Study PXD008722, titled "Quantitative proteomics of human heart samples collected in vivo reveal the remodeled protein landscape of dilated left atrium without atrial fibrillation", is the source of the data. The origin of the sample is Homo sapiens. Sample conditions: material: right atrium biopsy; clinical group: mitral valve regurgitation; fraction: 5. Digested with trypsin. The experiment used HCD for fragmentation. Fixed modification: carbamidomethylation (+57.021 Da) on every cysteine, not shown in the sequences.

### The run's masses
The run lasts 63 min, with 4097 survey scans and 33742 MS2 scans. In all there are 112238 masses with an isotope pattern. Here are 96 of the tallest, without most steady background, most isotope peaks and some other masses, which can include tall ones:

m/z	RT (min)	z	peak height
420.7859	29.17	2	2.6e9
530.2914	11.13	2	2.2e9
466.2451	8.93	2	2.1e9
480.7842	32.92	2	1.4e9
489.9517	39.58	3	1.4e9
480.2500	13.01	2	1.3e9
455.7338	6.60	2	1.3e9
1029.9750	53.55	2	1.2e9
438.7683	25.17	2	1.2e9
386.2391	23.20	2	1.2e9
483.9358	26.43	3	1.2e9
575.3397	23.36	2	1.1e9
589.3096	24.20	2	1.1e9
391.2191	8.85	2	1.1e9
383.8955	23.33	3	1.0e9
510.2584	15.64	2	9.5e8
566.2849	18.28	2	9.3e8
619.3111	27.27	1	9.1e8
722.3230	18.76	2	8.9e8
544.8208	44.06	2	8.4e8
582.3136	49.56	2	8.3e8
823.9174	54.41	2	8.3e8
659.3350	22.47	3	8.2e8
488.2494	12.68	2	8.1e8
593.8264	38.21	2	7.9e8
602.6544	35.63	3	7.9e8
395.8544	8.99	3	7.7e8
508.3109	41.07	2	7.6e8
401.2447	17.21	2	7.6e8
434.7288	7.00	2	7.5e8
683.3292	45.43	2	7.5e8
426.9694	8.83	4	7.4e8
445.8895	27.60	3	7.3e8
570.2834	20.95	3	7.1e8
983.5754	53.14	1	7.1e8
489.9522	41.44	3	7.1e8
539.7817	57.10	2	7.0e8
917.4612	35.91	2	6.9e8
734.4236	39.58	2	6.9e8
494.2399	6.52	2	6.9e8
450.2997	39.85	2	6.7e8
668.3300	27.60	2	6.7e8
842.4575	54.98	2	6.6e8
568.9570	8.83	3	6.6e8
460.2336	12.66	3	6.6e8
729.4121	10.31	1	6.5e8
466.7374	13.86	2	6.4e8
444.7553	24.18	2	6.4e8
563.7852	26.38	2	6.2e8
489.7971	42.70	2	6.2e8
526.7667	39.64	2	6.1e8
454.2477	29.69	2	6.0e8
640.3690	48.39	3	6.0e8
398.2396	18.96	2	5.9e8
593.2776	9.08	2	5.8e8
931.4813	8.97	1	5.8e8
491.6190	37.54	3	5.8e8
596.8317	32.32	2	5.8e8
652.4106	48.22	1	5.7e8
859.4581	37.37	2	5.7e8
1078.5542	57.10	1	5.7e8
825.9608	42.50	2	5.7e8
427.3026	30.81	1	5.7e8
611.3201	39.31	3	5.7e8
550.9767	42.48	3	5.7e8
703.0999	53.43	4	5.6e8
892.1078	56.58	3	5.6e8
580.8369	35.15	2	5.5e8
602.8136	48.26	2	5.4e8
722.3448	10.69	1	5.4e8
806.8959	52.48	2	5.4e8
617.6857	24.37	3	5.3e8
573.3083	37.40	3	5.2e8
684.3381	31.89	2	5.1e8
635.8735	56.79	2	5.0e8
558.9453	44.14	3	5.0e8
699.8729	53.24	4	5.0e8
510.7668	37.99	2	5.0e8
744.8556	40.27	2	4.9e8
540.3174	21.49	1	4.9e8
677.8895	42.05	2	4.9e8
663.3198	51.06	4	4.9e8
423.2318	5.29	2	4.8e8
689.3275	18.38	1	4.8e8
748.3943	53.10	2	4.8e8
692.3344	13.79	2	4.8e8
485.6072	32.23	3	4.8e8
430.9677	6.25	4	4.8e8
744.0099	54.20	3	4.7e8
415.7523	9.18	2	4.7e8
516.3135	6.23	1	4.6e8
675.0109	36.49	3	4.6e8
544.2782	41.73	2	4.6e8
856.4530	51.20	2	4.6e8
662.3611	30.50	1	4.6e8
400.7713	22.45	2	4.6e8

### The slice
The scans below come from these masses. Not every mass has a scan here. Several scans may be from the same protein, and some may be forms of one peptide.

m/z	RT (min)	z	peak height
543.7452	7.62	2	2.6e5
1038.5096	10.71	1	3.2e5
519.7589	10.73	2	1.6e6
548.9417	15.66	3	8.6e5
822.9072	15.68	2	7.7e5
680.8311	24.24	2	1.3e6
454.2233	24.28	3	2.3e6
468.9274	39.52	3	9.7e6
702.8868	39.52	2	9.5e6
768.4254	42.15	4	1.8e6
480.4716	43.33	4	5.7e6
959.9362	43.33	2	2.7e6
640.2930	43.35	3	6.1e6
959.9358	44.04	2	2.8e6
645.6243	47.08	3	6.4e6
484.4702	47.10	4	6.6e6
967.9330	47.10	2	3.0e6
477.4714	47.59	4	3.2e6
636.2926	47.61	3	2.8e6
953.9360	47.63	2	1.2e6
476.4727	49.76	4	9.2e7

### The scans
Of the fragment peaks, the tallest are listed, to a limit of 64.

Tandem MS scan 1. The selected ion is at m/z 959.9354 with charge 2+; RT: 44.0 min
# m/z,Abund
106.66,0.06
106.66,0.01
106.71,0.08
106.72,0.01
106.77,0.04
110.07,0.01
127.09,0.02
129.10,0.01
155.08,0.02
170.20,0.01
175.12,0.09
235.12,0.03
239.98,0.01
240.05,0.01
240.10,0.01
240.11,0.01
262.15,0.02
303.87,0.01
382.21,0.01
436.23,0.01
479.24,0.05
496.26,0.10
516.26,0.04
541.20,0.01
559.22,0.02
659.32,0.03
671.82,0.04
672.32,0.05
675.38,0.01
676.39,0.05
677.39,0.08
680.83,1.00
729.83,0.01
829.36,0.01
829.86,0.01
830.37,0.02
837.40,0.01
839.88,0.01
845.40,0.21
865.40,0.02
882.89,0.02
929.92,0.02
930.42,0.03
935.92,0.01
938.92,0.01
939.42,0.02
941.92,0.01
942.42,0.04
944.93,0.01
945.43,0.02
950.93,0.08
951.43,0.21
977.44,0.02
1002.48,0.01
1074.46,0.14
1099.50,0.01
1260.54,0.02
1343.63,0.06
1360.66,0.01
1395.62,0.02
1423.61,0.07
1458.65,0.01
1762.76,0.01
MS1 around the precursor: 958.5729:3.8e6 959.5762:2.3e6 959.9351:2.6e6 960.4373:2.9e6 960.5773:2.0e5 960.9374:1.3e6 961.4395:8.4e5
Suggested sequence: GPSW[+15.9949]DPFRDWYPHSR
Est. probability: 0.70
Competing matches: none
From: Heat shock protein beta-1 (HSPB1, P04792), if the peptide is right
Matched peaks: Imm-H at 110.07, a2 at 127.09, b2 at 155.08, y1 at 175.12, int(PH) at 235.12, y2 at 262.15, y4-NH3 at 479.24, y4 at 496.26, int(DPFR) at 516.26, b5-H2O at 541.20, b5 at 559.22, y5 at 659.32, y10-H2O++ at 671.82, y10-NH3++ at 672.32, y10++ at 680.83, y11-NH3++ at 729.83, b13++ at 829.36, y12-H2O++ at 830.37, y6 at 845.40, int(PFRDWY) at 865.40, y13++ at 882.89, b8-NH3 at 942.42, p-H2O++ at 950.93, p-NH3++ at 951.43, b9 at 1074.46, y8-NH3 at 1099.50, b10 at 1260.54, y10-NH3 at 1343.63, y10 at 1360.66, a11 at 1395.62, b11 at 1423.61, y11-NH3 at 1458.65

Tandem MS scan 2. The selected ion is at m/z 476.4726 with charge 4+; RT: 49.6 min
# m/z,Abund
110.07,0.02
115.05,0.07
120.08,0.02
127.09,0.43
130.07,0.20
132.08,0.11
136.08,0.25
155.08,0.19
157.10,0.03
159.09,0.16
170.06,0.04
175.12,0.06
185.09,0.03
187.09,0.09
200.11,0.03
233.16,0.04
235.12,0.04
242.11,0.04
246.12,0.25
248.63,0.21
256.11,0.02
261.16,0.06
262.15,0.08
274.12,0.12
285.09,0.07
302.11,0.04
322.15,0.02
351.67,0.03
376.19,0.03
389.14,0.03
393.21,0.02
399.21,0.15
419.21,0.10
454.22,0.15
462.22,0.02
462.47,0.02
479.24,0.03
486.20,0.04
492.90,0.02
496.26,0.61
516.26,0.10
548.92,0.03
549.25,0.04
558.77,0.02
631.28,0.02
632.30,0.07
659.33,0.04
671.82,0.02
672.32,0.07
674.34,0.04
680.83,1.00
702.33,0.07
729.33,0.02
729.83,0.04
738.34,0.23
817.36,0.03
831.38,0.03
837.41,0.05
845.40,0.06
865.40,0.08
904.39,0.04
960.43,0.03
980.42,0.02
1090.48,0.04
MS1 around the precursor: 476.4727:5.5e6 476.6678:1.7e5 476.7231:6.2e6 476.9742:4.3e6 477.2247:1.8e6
Suggested sequence: GPSWDPFRDWYPHSR
Est. probability: 0.99
Competing matches: none
From: Heat shock protein beta-1 (HSPB1, P04792)
Matched peaks: Imm-H at 110.07, Imm-F at 120.08, a2 at 127.09, Imm-Y at 136.08, b2 at 155.08, int(PS-CO) at 157.10, Imm-W at 159.09, y1 at 175.12, int(PS) at 185.09, y3++ at 200.11, int(PH) at 235.12, b3 at 242.11, int(SW-CO) at 246.12, y4++ at 248.63, int(SW-H2O) at 256.11, y2 at 262.15, int(SW) at 274.12, int(WD) at 302.11, int(SWD) at 389.14, y3 at 399.21, int(FRD) at 419.21, y10+++ at 454.22, y14++++ at 462.22, y14++++ isotope at 462.47, y4-NH3 at 479.24, int(PSWD) at 486.20, y4 at 496.26, int(DPFR) at 516.26, y8++ at 558.77, y9++ at 632.30, y5 at 659.33, y10-H2O++ at 671.82, y10-NH3++ at 672.32, y10++ at 680.83, int(PFRDW) at 702.33, y11-H2O++ at 729.33, y11-NH3++ at 729.83, y11++ at 738.34, y12++ at 831.38, y6 at 845.40, int(PFRDWY) at 865.40, y7 at 960.43

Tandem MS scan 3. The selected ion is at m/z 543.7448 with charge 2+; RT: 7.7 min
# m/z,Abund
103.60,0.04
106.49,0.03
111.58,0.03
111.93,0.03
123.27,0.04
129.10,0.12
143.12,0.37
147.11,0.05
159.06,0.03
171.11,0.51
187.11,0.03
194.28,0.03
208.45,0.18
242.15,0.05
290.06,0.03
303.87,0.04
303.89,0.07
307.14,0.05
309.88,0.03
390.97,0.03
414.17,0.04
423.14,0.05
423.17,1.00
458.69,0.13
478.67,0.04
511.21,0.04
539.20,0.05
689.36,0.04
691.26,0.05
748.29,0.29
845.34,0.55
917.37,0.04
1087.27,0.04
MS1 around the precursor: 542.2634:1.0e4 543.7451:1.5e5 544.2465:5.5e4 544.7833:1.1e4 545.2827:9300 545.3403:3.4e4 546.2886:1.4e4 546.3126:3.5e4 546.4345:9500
Suggested sequence: GLAPGSCHCK
Est. probability: 0.99
Competing matches: none
From: Laminin subunit alpha-2 (LAMA2, P24043)
Matched peaks: y1-H2O at 129.10, a2 at 143.12, y1 at 147.11, b2 at 171.11, b3 at 242.15, y2 at 307.14, y7-H2O++ at 414.17, y7++ at 423.17, y8++ at 458.69, int(PGSCH) at 539.20, y5 at 691.26, y6 at 748.29, y7 at 845.34

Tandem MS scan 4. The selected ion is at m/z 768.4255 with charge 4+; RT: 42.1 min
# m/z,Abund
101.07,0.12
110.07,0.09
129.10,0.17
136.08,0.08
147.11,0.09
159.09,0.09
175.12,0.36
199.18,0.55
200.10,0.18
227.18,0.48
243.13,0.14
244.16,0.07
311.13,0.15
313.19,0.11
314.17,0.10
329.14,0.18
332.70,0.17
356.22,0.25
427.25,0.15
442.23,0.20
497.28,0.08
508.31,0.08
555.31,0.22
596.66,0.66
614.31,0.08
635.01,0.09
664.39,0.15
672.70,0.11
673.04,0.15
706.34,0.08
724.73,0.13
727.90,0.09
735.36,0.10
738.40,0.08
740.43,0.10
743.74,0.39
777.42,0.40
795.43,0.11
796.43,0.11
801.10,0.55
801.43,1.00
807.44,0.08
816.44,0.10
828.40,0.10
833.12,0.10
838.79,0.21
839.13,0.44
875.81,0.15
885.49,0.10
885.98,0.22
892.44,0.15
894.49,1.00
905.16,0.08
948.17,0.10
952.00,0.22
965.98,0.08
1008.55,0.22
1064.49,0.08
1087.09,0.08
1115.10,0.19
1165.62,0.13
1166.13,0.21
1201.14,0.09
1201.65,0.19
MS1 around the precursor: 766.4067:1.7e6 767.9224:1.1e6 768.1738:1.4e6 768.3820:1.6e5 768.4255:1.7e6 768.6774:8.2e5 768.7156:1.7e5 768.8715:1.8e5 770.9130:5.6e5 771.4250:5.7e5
Suggested sequence: LLEAQIATGGVIDPVHSHRVPVDVAYRR selected as M+2
Est. probability: 0.99
Competing matches: none
From: Plectin (PLEC, Q15149) (or a close relative)
Matched peaks: Imm-Q at 101.07, Imm-H at 110.07, Imm-Y at 136.08, y1 at 175.12, a2 at 199.18, int(AQ) at 200.10, b2 at 227.18, int(LE) at 243.13, int(EAQ-H2O) at 311.13, int(AQI) at 313.19, int(LEA) at 314.17, int(EAQ) at 329.14, y5++ at 332.70, b3 at 356.22, b4 at 427.25, int(LEAQ) at 442.23, b5 at 555.31, y15+++ at 596.66, y16+++ at 635.01, y5 at 664.39, y17+++ at 672.70, y17+++ isotope at 673.04, y19+++ at 724.73, y12++ at 727.90, y20+++ at 743.74, y21+++ at 777.42, y13++ at 796.43, y22+++ at 801.10, y22+++ isotope at 801.43, y23+++ at 838.79, y23+++ isotope at 839.13, y15-H2O++ at 885.49, y15-NH3++ at 885.98, y15++ at 894.49, y25+++ at 905.16, y26+++ at 948.17, y16++ at 952.00, y17++ at 1008.55, b21-H2O++ at 1087.09, y20++ at 1115.10, y21++ at 1165.62, y21++ isotope at 1166.13, y22++ at 1201.14, y22++ isotope at 1201.65

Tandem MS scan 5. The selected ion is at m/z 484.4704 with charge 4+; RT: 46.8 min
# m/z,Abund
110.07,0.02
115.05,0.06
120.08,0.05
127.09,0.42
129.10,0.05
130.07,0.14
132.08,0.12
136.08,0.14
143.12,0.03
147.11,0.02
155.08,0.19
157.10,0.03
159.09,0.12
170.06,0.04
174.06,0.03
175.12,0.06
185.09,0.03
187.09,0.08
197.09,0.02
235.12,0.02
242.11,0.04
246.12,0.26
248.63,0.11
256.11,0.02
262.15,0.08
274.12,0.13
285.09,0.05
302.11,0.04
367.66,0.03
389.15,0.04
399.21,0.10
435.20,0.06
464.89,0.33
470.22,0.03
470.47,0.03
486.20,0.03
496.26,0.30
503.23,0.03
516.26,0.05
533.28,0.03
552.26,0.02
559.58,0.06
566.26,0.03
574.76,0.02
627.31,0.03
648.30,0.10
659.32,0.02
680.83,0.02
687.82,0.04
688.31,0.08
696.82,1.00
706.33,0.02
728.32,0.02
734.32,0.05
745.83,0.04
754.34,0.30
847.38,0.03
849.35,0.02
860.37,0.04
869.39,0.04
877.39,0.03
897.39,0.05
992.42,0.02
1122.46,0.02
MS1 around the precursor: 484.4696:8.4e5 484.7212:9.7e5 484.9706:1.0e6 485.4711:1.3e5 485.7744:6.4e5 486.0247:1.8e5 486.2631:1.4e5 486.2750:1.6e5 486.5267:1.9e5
Against scan 2, the neutral mass is about 31.99 Da heavier. The peaks in common include that scan's b2, b3, y1, y2, y3, y4, y4++ and y5. Moved by the same mass, divided by the ion's charge: that scan's y6 to 877.39, y7 to 992.42, y8++ to 574.76, y9++ to 648.30, y10++ to 696.82.
Suggested sequence: GPSWDPFRDW[+31.9898]YPHSR
Est. probability: 0.90
Competing matches: none
From: Heat shock protein beta-1 (HSPB1, P04792)
Matched peaks: Imm-H at 110.07, Imm-F at 120.08, a2 at 127.09, Imm-Y at 136.08, b2 at 155.08, int(PS-CO) at 157.10, Imm-W at 159.09, y1 at 175.12, int(PS) at 185.09, int(PH) at 235.12, b3 at 242.11, int(SW-CO) at 246.12, y4++ at 248.63, int(SW-H2O) at 256.11, y2 at 262.15, int(SW) at 274.12, int(WD) at 302.11, int(SWD) at 389.15, y3 at 399.21, y10+++ at 464.89, y14++++ at 470.22, y14++++ isotope at 470.47, int(PSWD) at 486.20, y4 at 496.26, y11+++ at 503.23, int(DPFR) at 516.26, y8-NH3++ at 566.26, y8++ at 574.76, y9++ at 648.30, y5 at 659.32, y10-H2O++ at 687.82, y10-NH3++ at 688.31, y10++ at 696.82, int(PFRDW[+31.9898]) at 734.32, y11-NH3++ at 745.83, y11++ at 754.34, y12++ at 847.38, y6-NH3 at 860.37, y6 at 877.39, int(PFRDW[+31.9898]Y) at 897.39, y7 at 992.42

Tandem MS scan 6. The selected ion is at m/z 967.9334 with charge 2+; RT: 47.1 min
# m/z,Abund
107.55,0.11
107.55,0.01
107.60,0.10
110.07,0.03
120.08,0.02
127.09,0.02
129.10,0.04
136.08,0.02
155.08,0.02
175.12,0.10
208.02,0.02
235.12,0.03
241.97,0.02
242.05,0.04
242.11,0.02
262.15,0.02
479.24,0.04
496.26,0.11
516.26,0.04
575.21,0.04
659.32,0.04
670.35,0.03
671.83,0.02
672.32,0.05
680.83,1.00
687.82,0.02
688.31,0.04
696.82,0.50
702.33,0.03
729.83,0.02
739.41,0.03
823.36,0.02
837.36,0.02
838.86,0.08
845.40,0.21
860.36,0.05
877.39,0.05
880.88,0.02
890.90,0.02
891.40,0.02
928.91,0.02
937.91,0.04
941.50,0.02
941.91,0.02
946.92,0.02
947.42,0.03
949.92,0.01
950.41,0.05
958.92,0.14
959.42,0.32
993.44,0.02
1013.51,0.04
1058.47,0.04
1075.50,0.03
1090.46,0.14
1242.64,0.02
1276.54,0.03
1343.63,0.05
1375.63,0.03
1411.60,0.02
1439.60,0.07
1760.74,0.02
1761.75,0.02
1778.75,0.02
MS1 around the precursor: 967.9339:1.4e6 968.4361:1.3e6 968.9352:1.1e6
The same neutral mass as scan 5, in a different charge state and at about the same time. A modification may sit on another residue here, which would move the fragments between the two sites. Shared peaks include scan 5's b2, b3, y1, y2, y4 and y5.
Suggested sequence: GPSW[+31.9898]DPFRDWYPHSR
Est. probability: 0.90
Competing matches: none
From: Heat shock protein beta-1 (HSPB1, P04792)
Matched peaks: Imm-H at 110.07, Imm-F at 120.08, a2 at 127.09, Imm-Y at 136.08, b2 at 155.08, y1 at 175.12, int(PH) at 235.12, b3 at 242.11, y2 at 262.15, y4-NH3 at 479.24, y4 at 496.26, int(DPFR) at 516.26, b5 at 575.21, y5 at 659.32, y10-H2O++ at 671.83, y10-NH3++ at 672.32, y10++ at 680.83, int(PFRDW) at 702.33, y11-NH3++ at 729.83, b13++ at 837.36, y12-NH3++ at 838.86, y6 at 845.40, b14++ at 880.88, y13++ at 890.90, y13++ isotope at 891.40, p-H2O++ at 958.92, p-NH3++ at 959.42, b9 at 1090.46, b10 at 1276.54, y10-NH3 at 1343.63, a11 at 1411.60, b11 at 1439.60, b14 at 1760.74, b14 isotope at 1761.75

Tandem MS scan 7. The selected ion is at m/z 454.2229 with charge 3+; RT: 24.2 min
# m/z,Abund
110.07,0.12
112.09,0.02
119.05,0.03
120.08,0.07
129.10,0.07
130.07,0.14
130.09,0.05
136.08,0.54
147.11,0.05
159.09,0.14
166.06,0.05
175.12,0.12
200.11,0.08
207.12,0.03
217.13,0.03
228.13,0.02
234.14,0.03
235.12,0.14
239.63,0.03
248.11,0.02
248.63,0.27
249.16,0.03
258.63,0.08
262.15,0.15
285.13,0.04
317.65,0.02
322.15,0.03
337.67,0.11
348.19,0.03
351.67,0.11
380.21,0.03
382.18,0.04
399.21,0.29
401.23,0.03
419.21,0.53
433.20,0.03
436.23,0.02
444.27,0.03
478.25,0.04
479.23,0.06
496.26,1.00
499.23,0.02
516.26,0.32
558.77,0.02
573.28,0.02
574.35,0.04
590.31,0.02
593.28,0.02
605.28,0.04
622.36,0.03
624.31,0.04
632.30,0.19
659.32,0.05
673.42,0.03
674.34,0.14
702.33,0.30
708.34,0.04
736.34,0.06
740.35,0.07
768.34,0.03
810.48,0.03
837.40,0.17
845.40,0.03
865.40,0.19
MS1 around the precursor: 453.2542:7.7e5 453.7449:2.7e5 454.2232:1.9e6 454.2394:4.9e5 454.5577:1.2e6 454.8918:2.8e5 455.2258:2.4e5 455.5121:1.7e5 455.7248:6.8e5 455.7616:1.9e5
Against scan 2, the neutral mass is about 542.21 Da lighter. Recurring here: that scan's y3, y3++, y4, y4++, y5, y6, y8++ and y9++.
Suggested sequence: PFRDWYPHSR
Est. probability: 0.99
Competing matches: none
From: Heat shock protein beta-1 (HSPB1, P04792)
Matched peaks: Imm-H at 110.07, Imm-R-NH3 at 112.09, Imm-F at 120.08, Imm-Y at 136.08, Imm-W at 159.09, y1 at 175.12, y3++ at 200.11, int(PH-CO) at 207.12, a2 at 217.13, int(PH) at 235.12, y4-H2O++ at 239.63, y4++ at 248.63, b4++ at 258.63, y2 at 262.15, int(PHS) at 322.15, b5++ at 351.67, y3-NH3 at 382.18, y3 at 399.21, b3 at 401.23, int(FRD) at 419.21, b6++ at 433.20, y4-H2O at 478.25, y4-NH3 at 479.23, y4 at 496.26, b4-NH3 at 499.23, b4 at 516.26, y8++ at 558.77, int(FRDW) at 605.28, y9++ at 632.30, y5 at 659.32, a5 at 674.34, b5 at 702.33, a6 at 837.40, y6 at 845.40, b6 at 865.40

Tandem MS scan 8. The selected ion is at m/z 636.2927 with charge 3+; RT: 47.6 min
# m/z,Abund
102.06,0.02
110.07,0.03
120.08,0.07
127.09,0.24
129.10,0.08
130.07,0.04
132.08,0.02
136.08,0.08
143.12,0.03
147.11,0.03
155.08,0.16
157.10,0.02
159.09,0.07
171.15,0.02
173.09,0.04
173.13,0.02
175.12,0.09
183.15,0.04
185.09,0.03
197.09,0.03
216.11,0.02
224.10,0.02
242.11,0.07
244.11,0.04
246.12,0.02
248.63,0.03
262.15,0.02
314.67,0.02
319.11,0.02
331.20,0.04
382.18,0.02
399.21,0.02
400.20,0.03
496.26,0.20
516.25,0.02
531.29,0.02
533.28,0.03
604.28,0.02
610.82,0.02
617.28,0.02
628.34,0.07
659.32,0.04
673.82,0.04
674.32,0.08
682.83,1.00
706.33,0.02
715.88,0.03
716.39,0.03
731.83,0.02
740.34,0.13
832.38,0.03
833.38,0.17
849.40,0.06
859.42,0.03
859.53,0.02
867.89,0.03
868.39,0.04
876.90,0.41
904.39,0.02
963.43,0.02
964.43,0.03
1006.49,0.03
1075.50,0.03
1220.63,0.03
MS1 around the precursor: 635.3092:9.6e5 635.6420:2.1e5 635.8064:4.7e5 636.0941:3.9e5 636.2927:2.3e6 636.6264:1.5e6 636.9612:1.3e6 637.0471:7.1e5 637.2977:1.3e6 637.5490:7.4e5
Relative to scan 2, this peptide measures about 3.99 Da heavier. Recurring here: scan 2's b2, b3, y1, y2, y3, y4, y4++ and y5. Moved by the same mass, divided by the ion's charge: scan 2's y6 to 849.40, y7 to 964.43, y10++ to 682.83, y11++ to 740.34, y12++ to 833.38.
Suggested sequence: GPSWDPFRDW[+3.9949]YPHSR
Est. probability: 0.90
Competing matches: none
From: Heat shock protein beta-1 (HSPB1, P04792)
Matched peaks: Imm-H at 110.07, Imm-F at 120.08, a2 at 127.09, Imm-Y at 136.08, b2 at 155.08, int(PS-CO) at 157.10, Imm-W at 159.09, y1 at 175.12, int(PS) at 185.09, b3-H2O at 224.10, b3 at 242.11, y4++ at 248.63, y2 at 262.15, y3-NH3 at 382.18, y3 at 399.21, y4 at 496.26, int(DPFR) at 516.25, y14+++ at 617.28, y5 at 659.32, y10-H2O++ at 673.82, y10-NH3++ at 674.32, y10++ at 682.83, int(PFRDW[+3.9949]) at 706.33, y11-NH3++ at 731.83, y11++ at 740.34, y6-NH3 at 832.38, y12++ at 833.38, y6 at 849.40, y13-H2O++ at 867.89, y13-H2O++ isotope at 868.39, y13++ at 876.90, y7 at 964.43

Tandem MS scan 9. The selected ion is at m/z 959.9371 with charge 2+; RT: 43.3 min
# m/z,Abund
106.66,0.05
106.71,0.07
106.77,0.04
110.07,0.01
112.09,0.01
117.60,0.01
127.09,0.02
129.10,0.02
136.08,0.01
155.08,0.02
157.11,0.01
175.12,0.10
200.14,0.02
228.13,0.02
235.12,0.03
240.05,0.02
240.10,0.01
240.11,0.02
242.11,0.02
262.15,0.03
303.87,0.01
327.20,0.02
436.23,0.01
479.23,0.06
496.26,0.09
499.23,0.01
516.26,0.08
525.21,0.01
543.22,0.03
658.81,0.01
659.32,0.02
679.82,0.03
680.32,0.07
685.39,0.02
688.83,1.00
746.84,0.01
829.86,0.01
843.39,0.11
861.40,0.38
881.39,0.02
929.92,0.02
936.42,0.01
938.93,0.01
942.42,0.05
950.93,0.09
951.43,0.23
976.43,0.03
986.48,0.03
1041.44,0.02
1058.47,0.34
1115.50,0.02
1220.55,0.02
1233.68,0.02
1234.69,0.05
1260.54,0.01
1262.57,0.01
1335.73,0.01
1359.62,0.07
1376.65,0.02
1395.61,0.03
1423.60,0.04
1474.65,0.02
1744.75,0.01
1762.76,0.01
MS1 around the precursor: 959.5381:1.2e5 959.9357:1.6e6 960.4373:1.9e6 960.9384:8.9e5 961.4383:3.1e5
Against scan 2, this peptide measures about 16.00 Da heavier. The peaks in common include scan 2's b2, b3, y1, y2, y4 and y5. Moved by the same mass, divided by the ion's charge: scan 2's y6 to 861.40, y7 to 976.43, y10++ to 688.83.
Suggested sequence: GPSWDPFRDW[+15.9949]YPHSR
Est. probability: 0.90
Competing matches: none
From: Heat shock protein beta-1 (HSPB1, P04792)
Matched peaks: Imm-H at 110.07, Imm-R-NH3 at 112.09, a2 at 127.09, Imm-Y at 136.08, b2 at 155.08, y1-H2O at 157.11, y1 at 175.12, int(PH) at 235.12, b3 at 242.11, y2 at 262.15, y4-NH3 at 479.23, y4 at 496.26, int(DPFR) at 516.26, b5-H2O at 525.21, b5 at 543.22, y5 at 659.32, y10-H2O++ at 679.82, y10-NH3++ at 680.32, y10++ at 688.83, y6-H2O at 843.39, y6 at 861.40, int(PFRDW[+15.9949]Y) at 881.39, p-H2O++ at 950.93, p-NH3++ at 951.43, y7 at 976.43, b9-NH3 at 1041.44, b9 at 1058.47, y8-NH3 at 1115.50, b10 at 1260.54, y9-NH3 at 1262.57, y10-NH3 at 1359.62, y10 at 1376.65, a11 at 1395.61, b11 at 1423.60, y11-NH3 at 1474.65, b14 at 1744.75

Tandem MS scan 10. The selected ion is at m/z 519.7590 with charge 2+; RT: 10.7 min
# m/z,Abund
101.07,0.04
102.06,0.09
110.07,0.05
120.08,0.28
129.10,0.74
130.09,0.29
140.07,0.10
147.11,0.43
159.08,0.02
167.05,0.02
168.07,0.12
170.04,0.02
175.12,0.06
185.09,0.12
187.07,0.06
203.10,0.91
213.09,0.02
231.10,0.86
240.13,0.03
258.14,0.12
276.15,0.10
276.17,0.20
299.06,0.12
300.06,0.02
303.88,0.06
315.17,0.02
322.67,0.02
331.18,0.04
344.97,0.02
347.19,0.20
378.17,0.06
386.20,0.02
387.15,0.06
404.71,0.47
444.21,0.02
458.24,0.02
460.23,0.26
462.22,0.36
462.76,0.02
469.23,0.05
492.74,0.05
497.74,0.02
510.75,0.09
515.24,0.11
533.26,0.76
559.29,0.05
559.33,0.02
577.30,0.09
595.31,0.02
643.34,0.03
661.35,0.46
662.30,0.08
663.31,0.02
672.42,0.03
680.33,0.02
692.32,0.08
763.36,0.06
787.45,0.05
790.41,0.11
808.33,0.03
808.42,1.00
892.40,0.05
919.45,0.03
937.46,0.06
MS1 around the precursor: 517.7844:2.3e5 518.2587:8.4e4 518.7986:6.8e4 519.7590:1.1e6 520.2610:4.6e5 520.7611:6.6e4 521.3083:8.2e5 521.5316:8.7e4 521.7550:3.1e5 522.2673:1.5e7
Suggested sequence: FKTEADAEK
Est. probability: 0.99
Competing matches: none
From: Nucleolin (NCL, P19338)
Matched peaks: Imm-E at 102.06, Imm-F at 120.08, y1-H2O at 129.10, y1-NH3 at 130.09, y1 at 147.11, y2-H2O at 258.14, y2 at 276.15, b2 at 276.17, y3 at 347.19, int(EADA) at 387.15, y4-H2O at 444.21, y4 at 462.22, p-H2O++ at 510.75, y5-H2O at 515.24, y5 at 533.26, b5-H2O at 559.29, b5 at 577.30, y6 at 662.30, b6 at 692.32, b7 at 763.36, b8 at 892.40

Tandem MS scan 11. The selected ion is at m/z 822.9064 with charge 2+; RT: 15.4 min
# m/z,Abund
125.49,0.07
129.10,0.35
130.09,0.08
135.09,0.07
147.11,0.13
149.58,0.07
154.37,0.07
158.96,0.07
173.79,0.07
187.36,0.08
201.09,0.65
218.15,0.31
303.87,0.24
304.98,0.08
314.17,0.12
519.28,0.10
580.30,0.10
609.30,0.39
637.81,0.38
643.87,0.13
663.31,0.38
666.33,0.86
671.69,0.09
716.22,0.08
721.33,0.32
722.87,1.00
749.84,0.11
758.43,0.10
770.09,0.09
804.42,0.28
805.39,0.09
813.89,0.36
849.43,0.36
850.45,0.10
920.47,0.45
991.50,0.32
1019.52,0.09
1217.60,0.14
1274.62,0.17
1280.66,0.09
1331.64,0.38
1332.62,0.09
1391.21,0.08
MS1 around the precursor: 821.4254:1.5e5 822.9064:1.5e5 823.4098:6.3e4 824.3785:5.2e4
Suggested sequence: AQ[+0.9840]LGGPEAAKSDETAAK
Est. probability: 0.98
Competing matches: none
From: Heat shock protein beta-1 (HSPB1, P04792)
Matched peaks: y1-H2O at 129.10, y1-NH3 at 130.09, y1 at 147.11, b2 at 201.09, y2 at 218.15, b3 at 314.17, y5 at 519.28, y12++ at 609.30, y13++ at 637.81, y14++ at 666.33, y7 at 721.33, y15++ at 722.87, y8 at 849.43, y9 at 920.47, y10 at 991.50, y12 at 1217.60, y13 at 1274.62, y14 at 1331.64

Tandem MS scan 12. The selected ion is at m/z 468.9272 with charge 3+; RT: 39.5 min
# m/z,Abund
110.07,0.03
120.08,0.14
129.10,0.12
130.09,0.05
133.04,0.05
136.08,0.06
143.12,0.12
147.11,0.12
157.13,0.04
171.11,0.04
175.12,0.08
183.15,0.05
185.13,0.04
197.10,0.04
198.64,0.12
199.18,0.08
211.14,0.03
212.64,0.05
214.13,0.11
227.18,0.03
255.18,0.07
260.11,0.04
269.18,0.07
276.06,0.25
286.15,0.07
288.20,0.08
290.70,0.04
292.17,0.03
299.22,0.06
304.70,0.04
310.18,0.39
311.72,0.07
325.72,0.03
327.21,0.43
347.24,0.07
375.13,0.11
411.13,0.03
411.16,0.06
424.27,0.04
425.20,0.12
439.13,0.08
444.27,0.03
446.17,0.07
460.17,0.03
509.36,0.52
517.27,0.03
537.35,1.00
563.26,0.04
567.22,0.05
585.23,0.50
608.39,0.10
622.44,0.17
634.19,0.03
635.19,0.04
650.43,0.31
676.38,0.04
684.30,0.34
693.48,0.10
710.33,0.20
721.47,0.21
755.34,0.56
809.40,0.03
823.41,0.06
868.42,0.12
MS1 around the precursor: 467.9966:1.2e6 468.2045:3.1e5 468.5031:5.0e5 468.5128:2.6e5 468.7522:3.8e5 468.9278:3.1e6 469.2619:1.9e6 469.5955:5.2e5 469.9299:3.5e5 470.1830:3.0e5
Suggested sequence: GRLPLLAVCDYK
Est. probability: 0.99
Competing matches: none
From: Plectin (PLEC, Q15149)
Matched peaks: y1-H2O at 129.10, y1-NH3 at 130.09, Imm-C(cam) at 133.04, Imm-Y at 136.08, int(AV-CO) at 143.12, y1 at 147.11, int(LA-CO) at 157.13, int(AV) at 171.11, int(LP-CO) at 183.15, int(LA) at 185.13, b2-NH3 at 197.10, int(LL-CO) at 199.18, int(LP) at 211.14, b4++ at 212.64, b2 at 214.13, int(LL) at 227.18, int(VC) at 260.11, b5++ at 269.18, int(CD) at 276.06, y2-H2O at 292.17, a3 at 299.22, y2 at 310.18, b6++ at 325.72, b3 at 327.21, int(VCD) at 375.13, b4 at 424.27, y3 at 425.20, int(CDY) at 439.13, int(AVCD) at 446.17, a5 at 509.36, b5 at 537.35, y4-H2O at 567.22, y4 at 585.23, a6 at 622.44, b6 at 650.43, y5 at 684.30, a7 at 693.48, b7 at 721.47, y6 at 755.34, y7 at 868.42

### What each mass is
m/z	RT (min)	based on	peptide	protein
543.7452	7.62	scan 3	GLAPGSCHCK	LAMA2
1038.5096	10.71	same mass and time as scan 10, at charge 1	FKTEADAEK	NCL
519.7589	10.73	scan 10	FKTEADAEK	NCL
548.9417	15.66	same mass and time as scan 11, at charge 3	AQ[+0.9840]LGGPEAAKSDETAAK	HSPB1
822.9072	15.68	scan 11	AQ[+0.9840]LGGPEAAKSDETAAK	HSPB1
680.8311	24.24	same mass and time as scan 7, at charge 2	PFRDWYPHSR	HSPB1
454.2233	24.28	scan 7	PFRDWYPHSR	HSPB1
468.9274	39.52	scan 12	GRLPLLAVCDYK	PLEC
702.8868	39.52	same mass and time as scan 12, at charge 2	GRLPLLAVCDYK	PLEC
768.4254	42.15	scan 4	LLEAQIATGGVIDPVHSHRVPVDVAYRR selected as M+2	PLEC (or a close relative)
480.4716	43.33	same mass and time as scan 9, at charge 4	GPSWDPFRDW[+15.9949]YPHSR	HSPB1
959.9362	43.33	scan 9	GPSWDPFRDW[+15.9949]YPHSR	HSPB1
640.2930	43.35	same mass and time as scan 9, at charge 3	GPSWDPFRDW[+15.9949]YPHSR	HSPB1
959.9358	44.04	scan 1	GPSW[+15.9949]DPFRDWYPHSR (uncertain)	HSPB1, if the peptide is right
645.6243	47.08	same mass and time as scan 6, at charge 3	GPSW[+31.9898]DPFRDWYPHSR	HSPB1
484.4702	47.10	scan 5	GPSWDPFRDW[+31.9898]YPHSR	HSPB1
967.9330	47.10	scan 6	GPSW[+31.9898]DPFRDWYPHSR	HSPB1
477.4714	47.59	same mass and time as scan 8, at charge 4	GPSWDPFRDW[+3.9949]YPHSR	HSPB1
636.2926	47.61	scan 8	GPSWDPFRDW[+3.9949]YPHSR	HSPB1
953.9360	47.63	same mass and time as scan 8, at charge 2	GPSWDPFRDW[+3.9949]YPHSR	HSPB1
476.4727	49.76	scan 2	GPSWDPFRDWYPHSR	HSPB1

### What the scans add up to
- Scans 2, 5, 6, 7, 8, 9 and 11: 3 peptides of Heat shock protein beta-1 (HSPB1, P04792). These scans cover residues 13-27 and 189-205 of its 205 residues. Scan 1 may belong here too.
- Scans 4 and 12: 2 peptides of Plectin (PLEC, Q15149). These scans cover residues 942-953 and 2942-2969 of its 4684 residues. 1 of the peptides could also come from a close relative.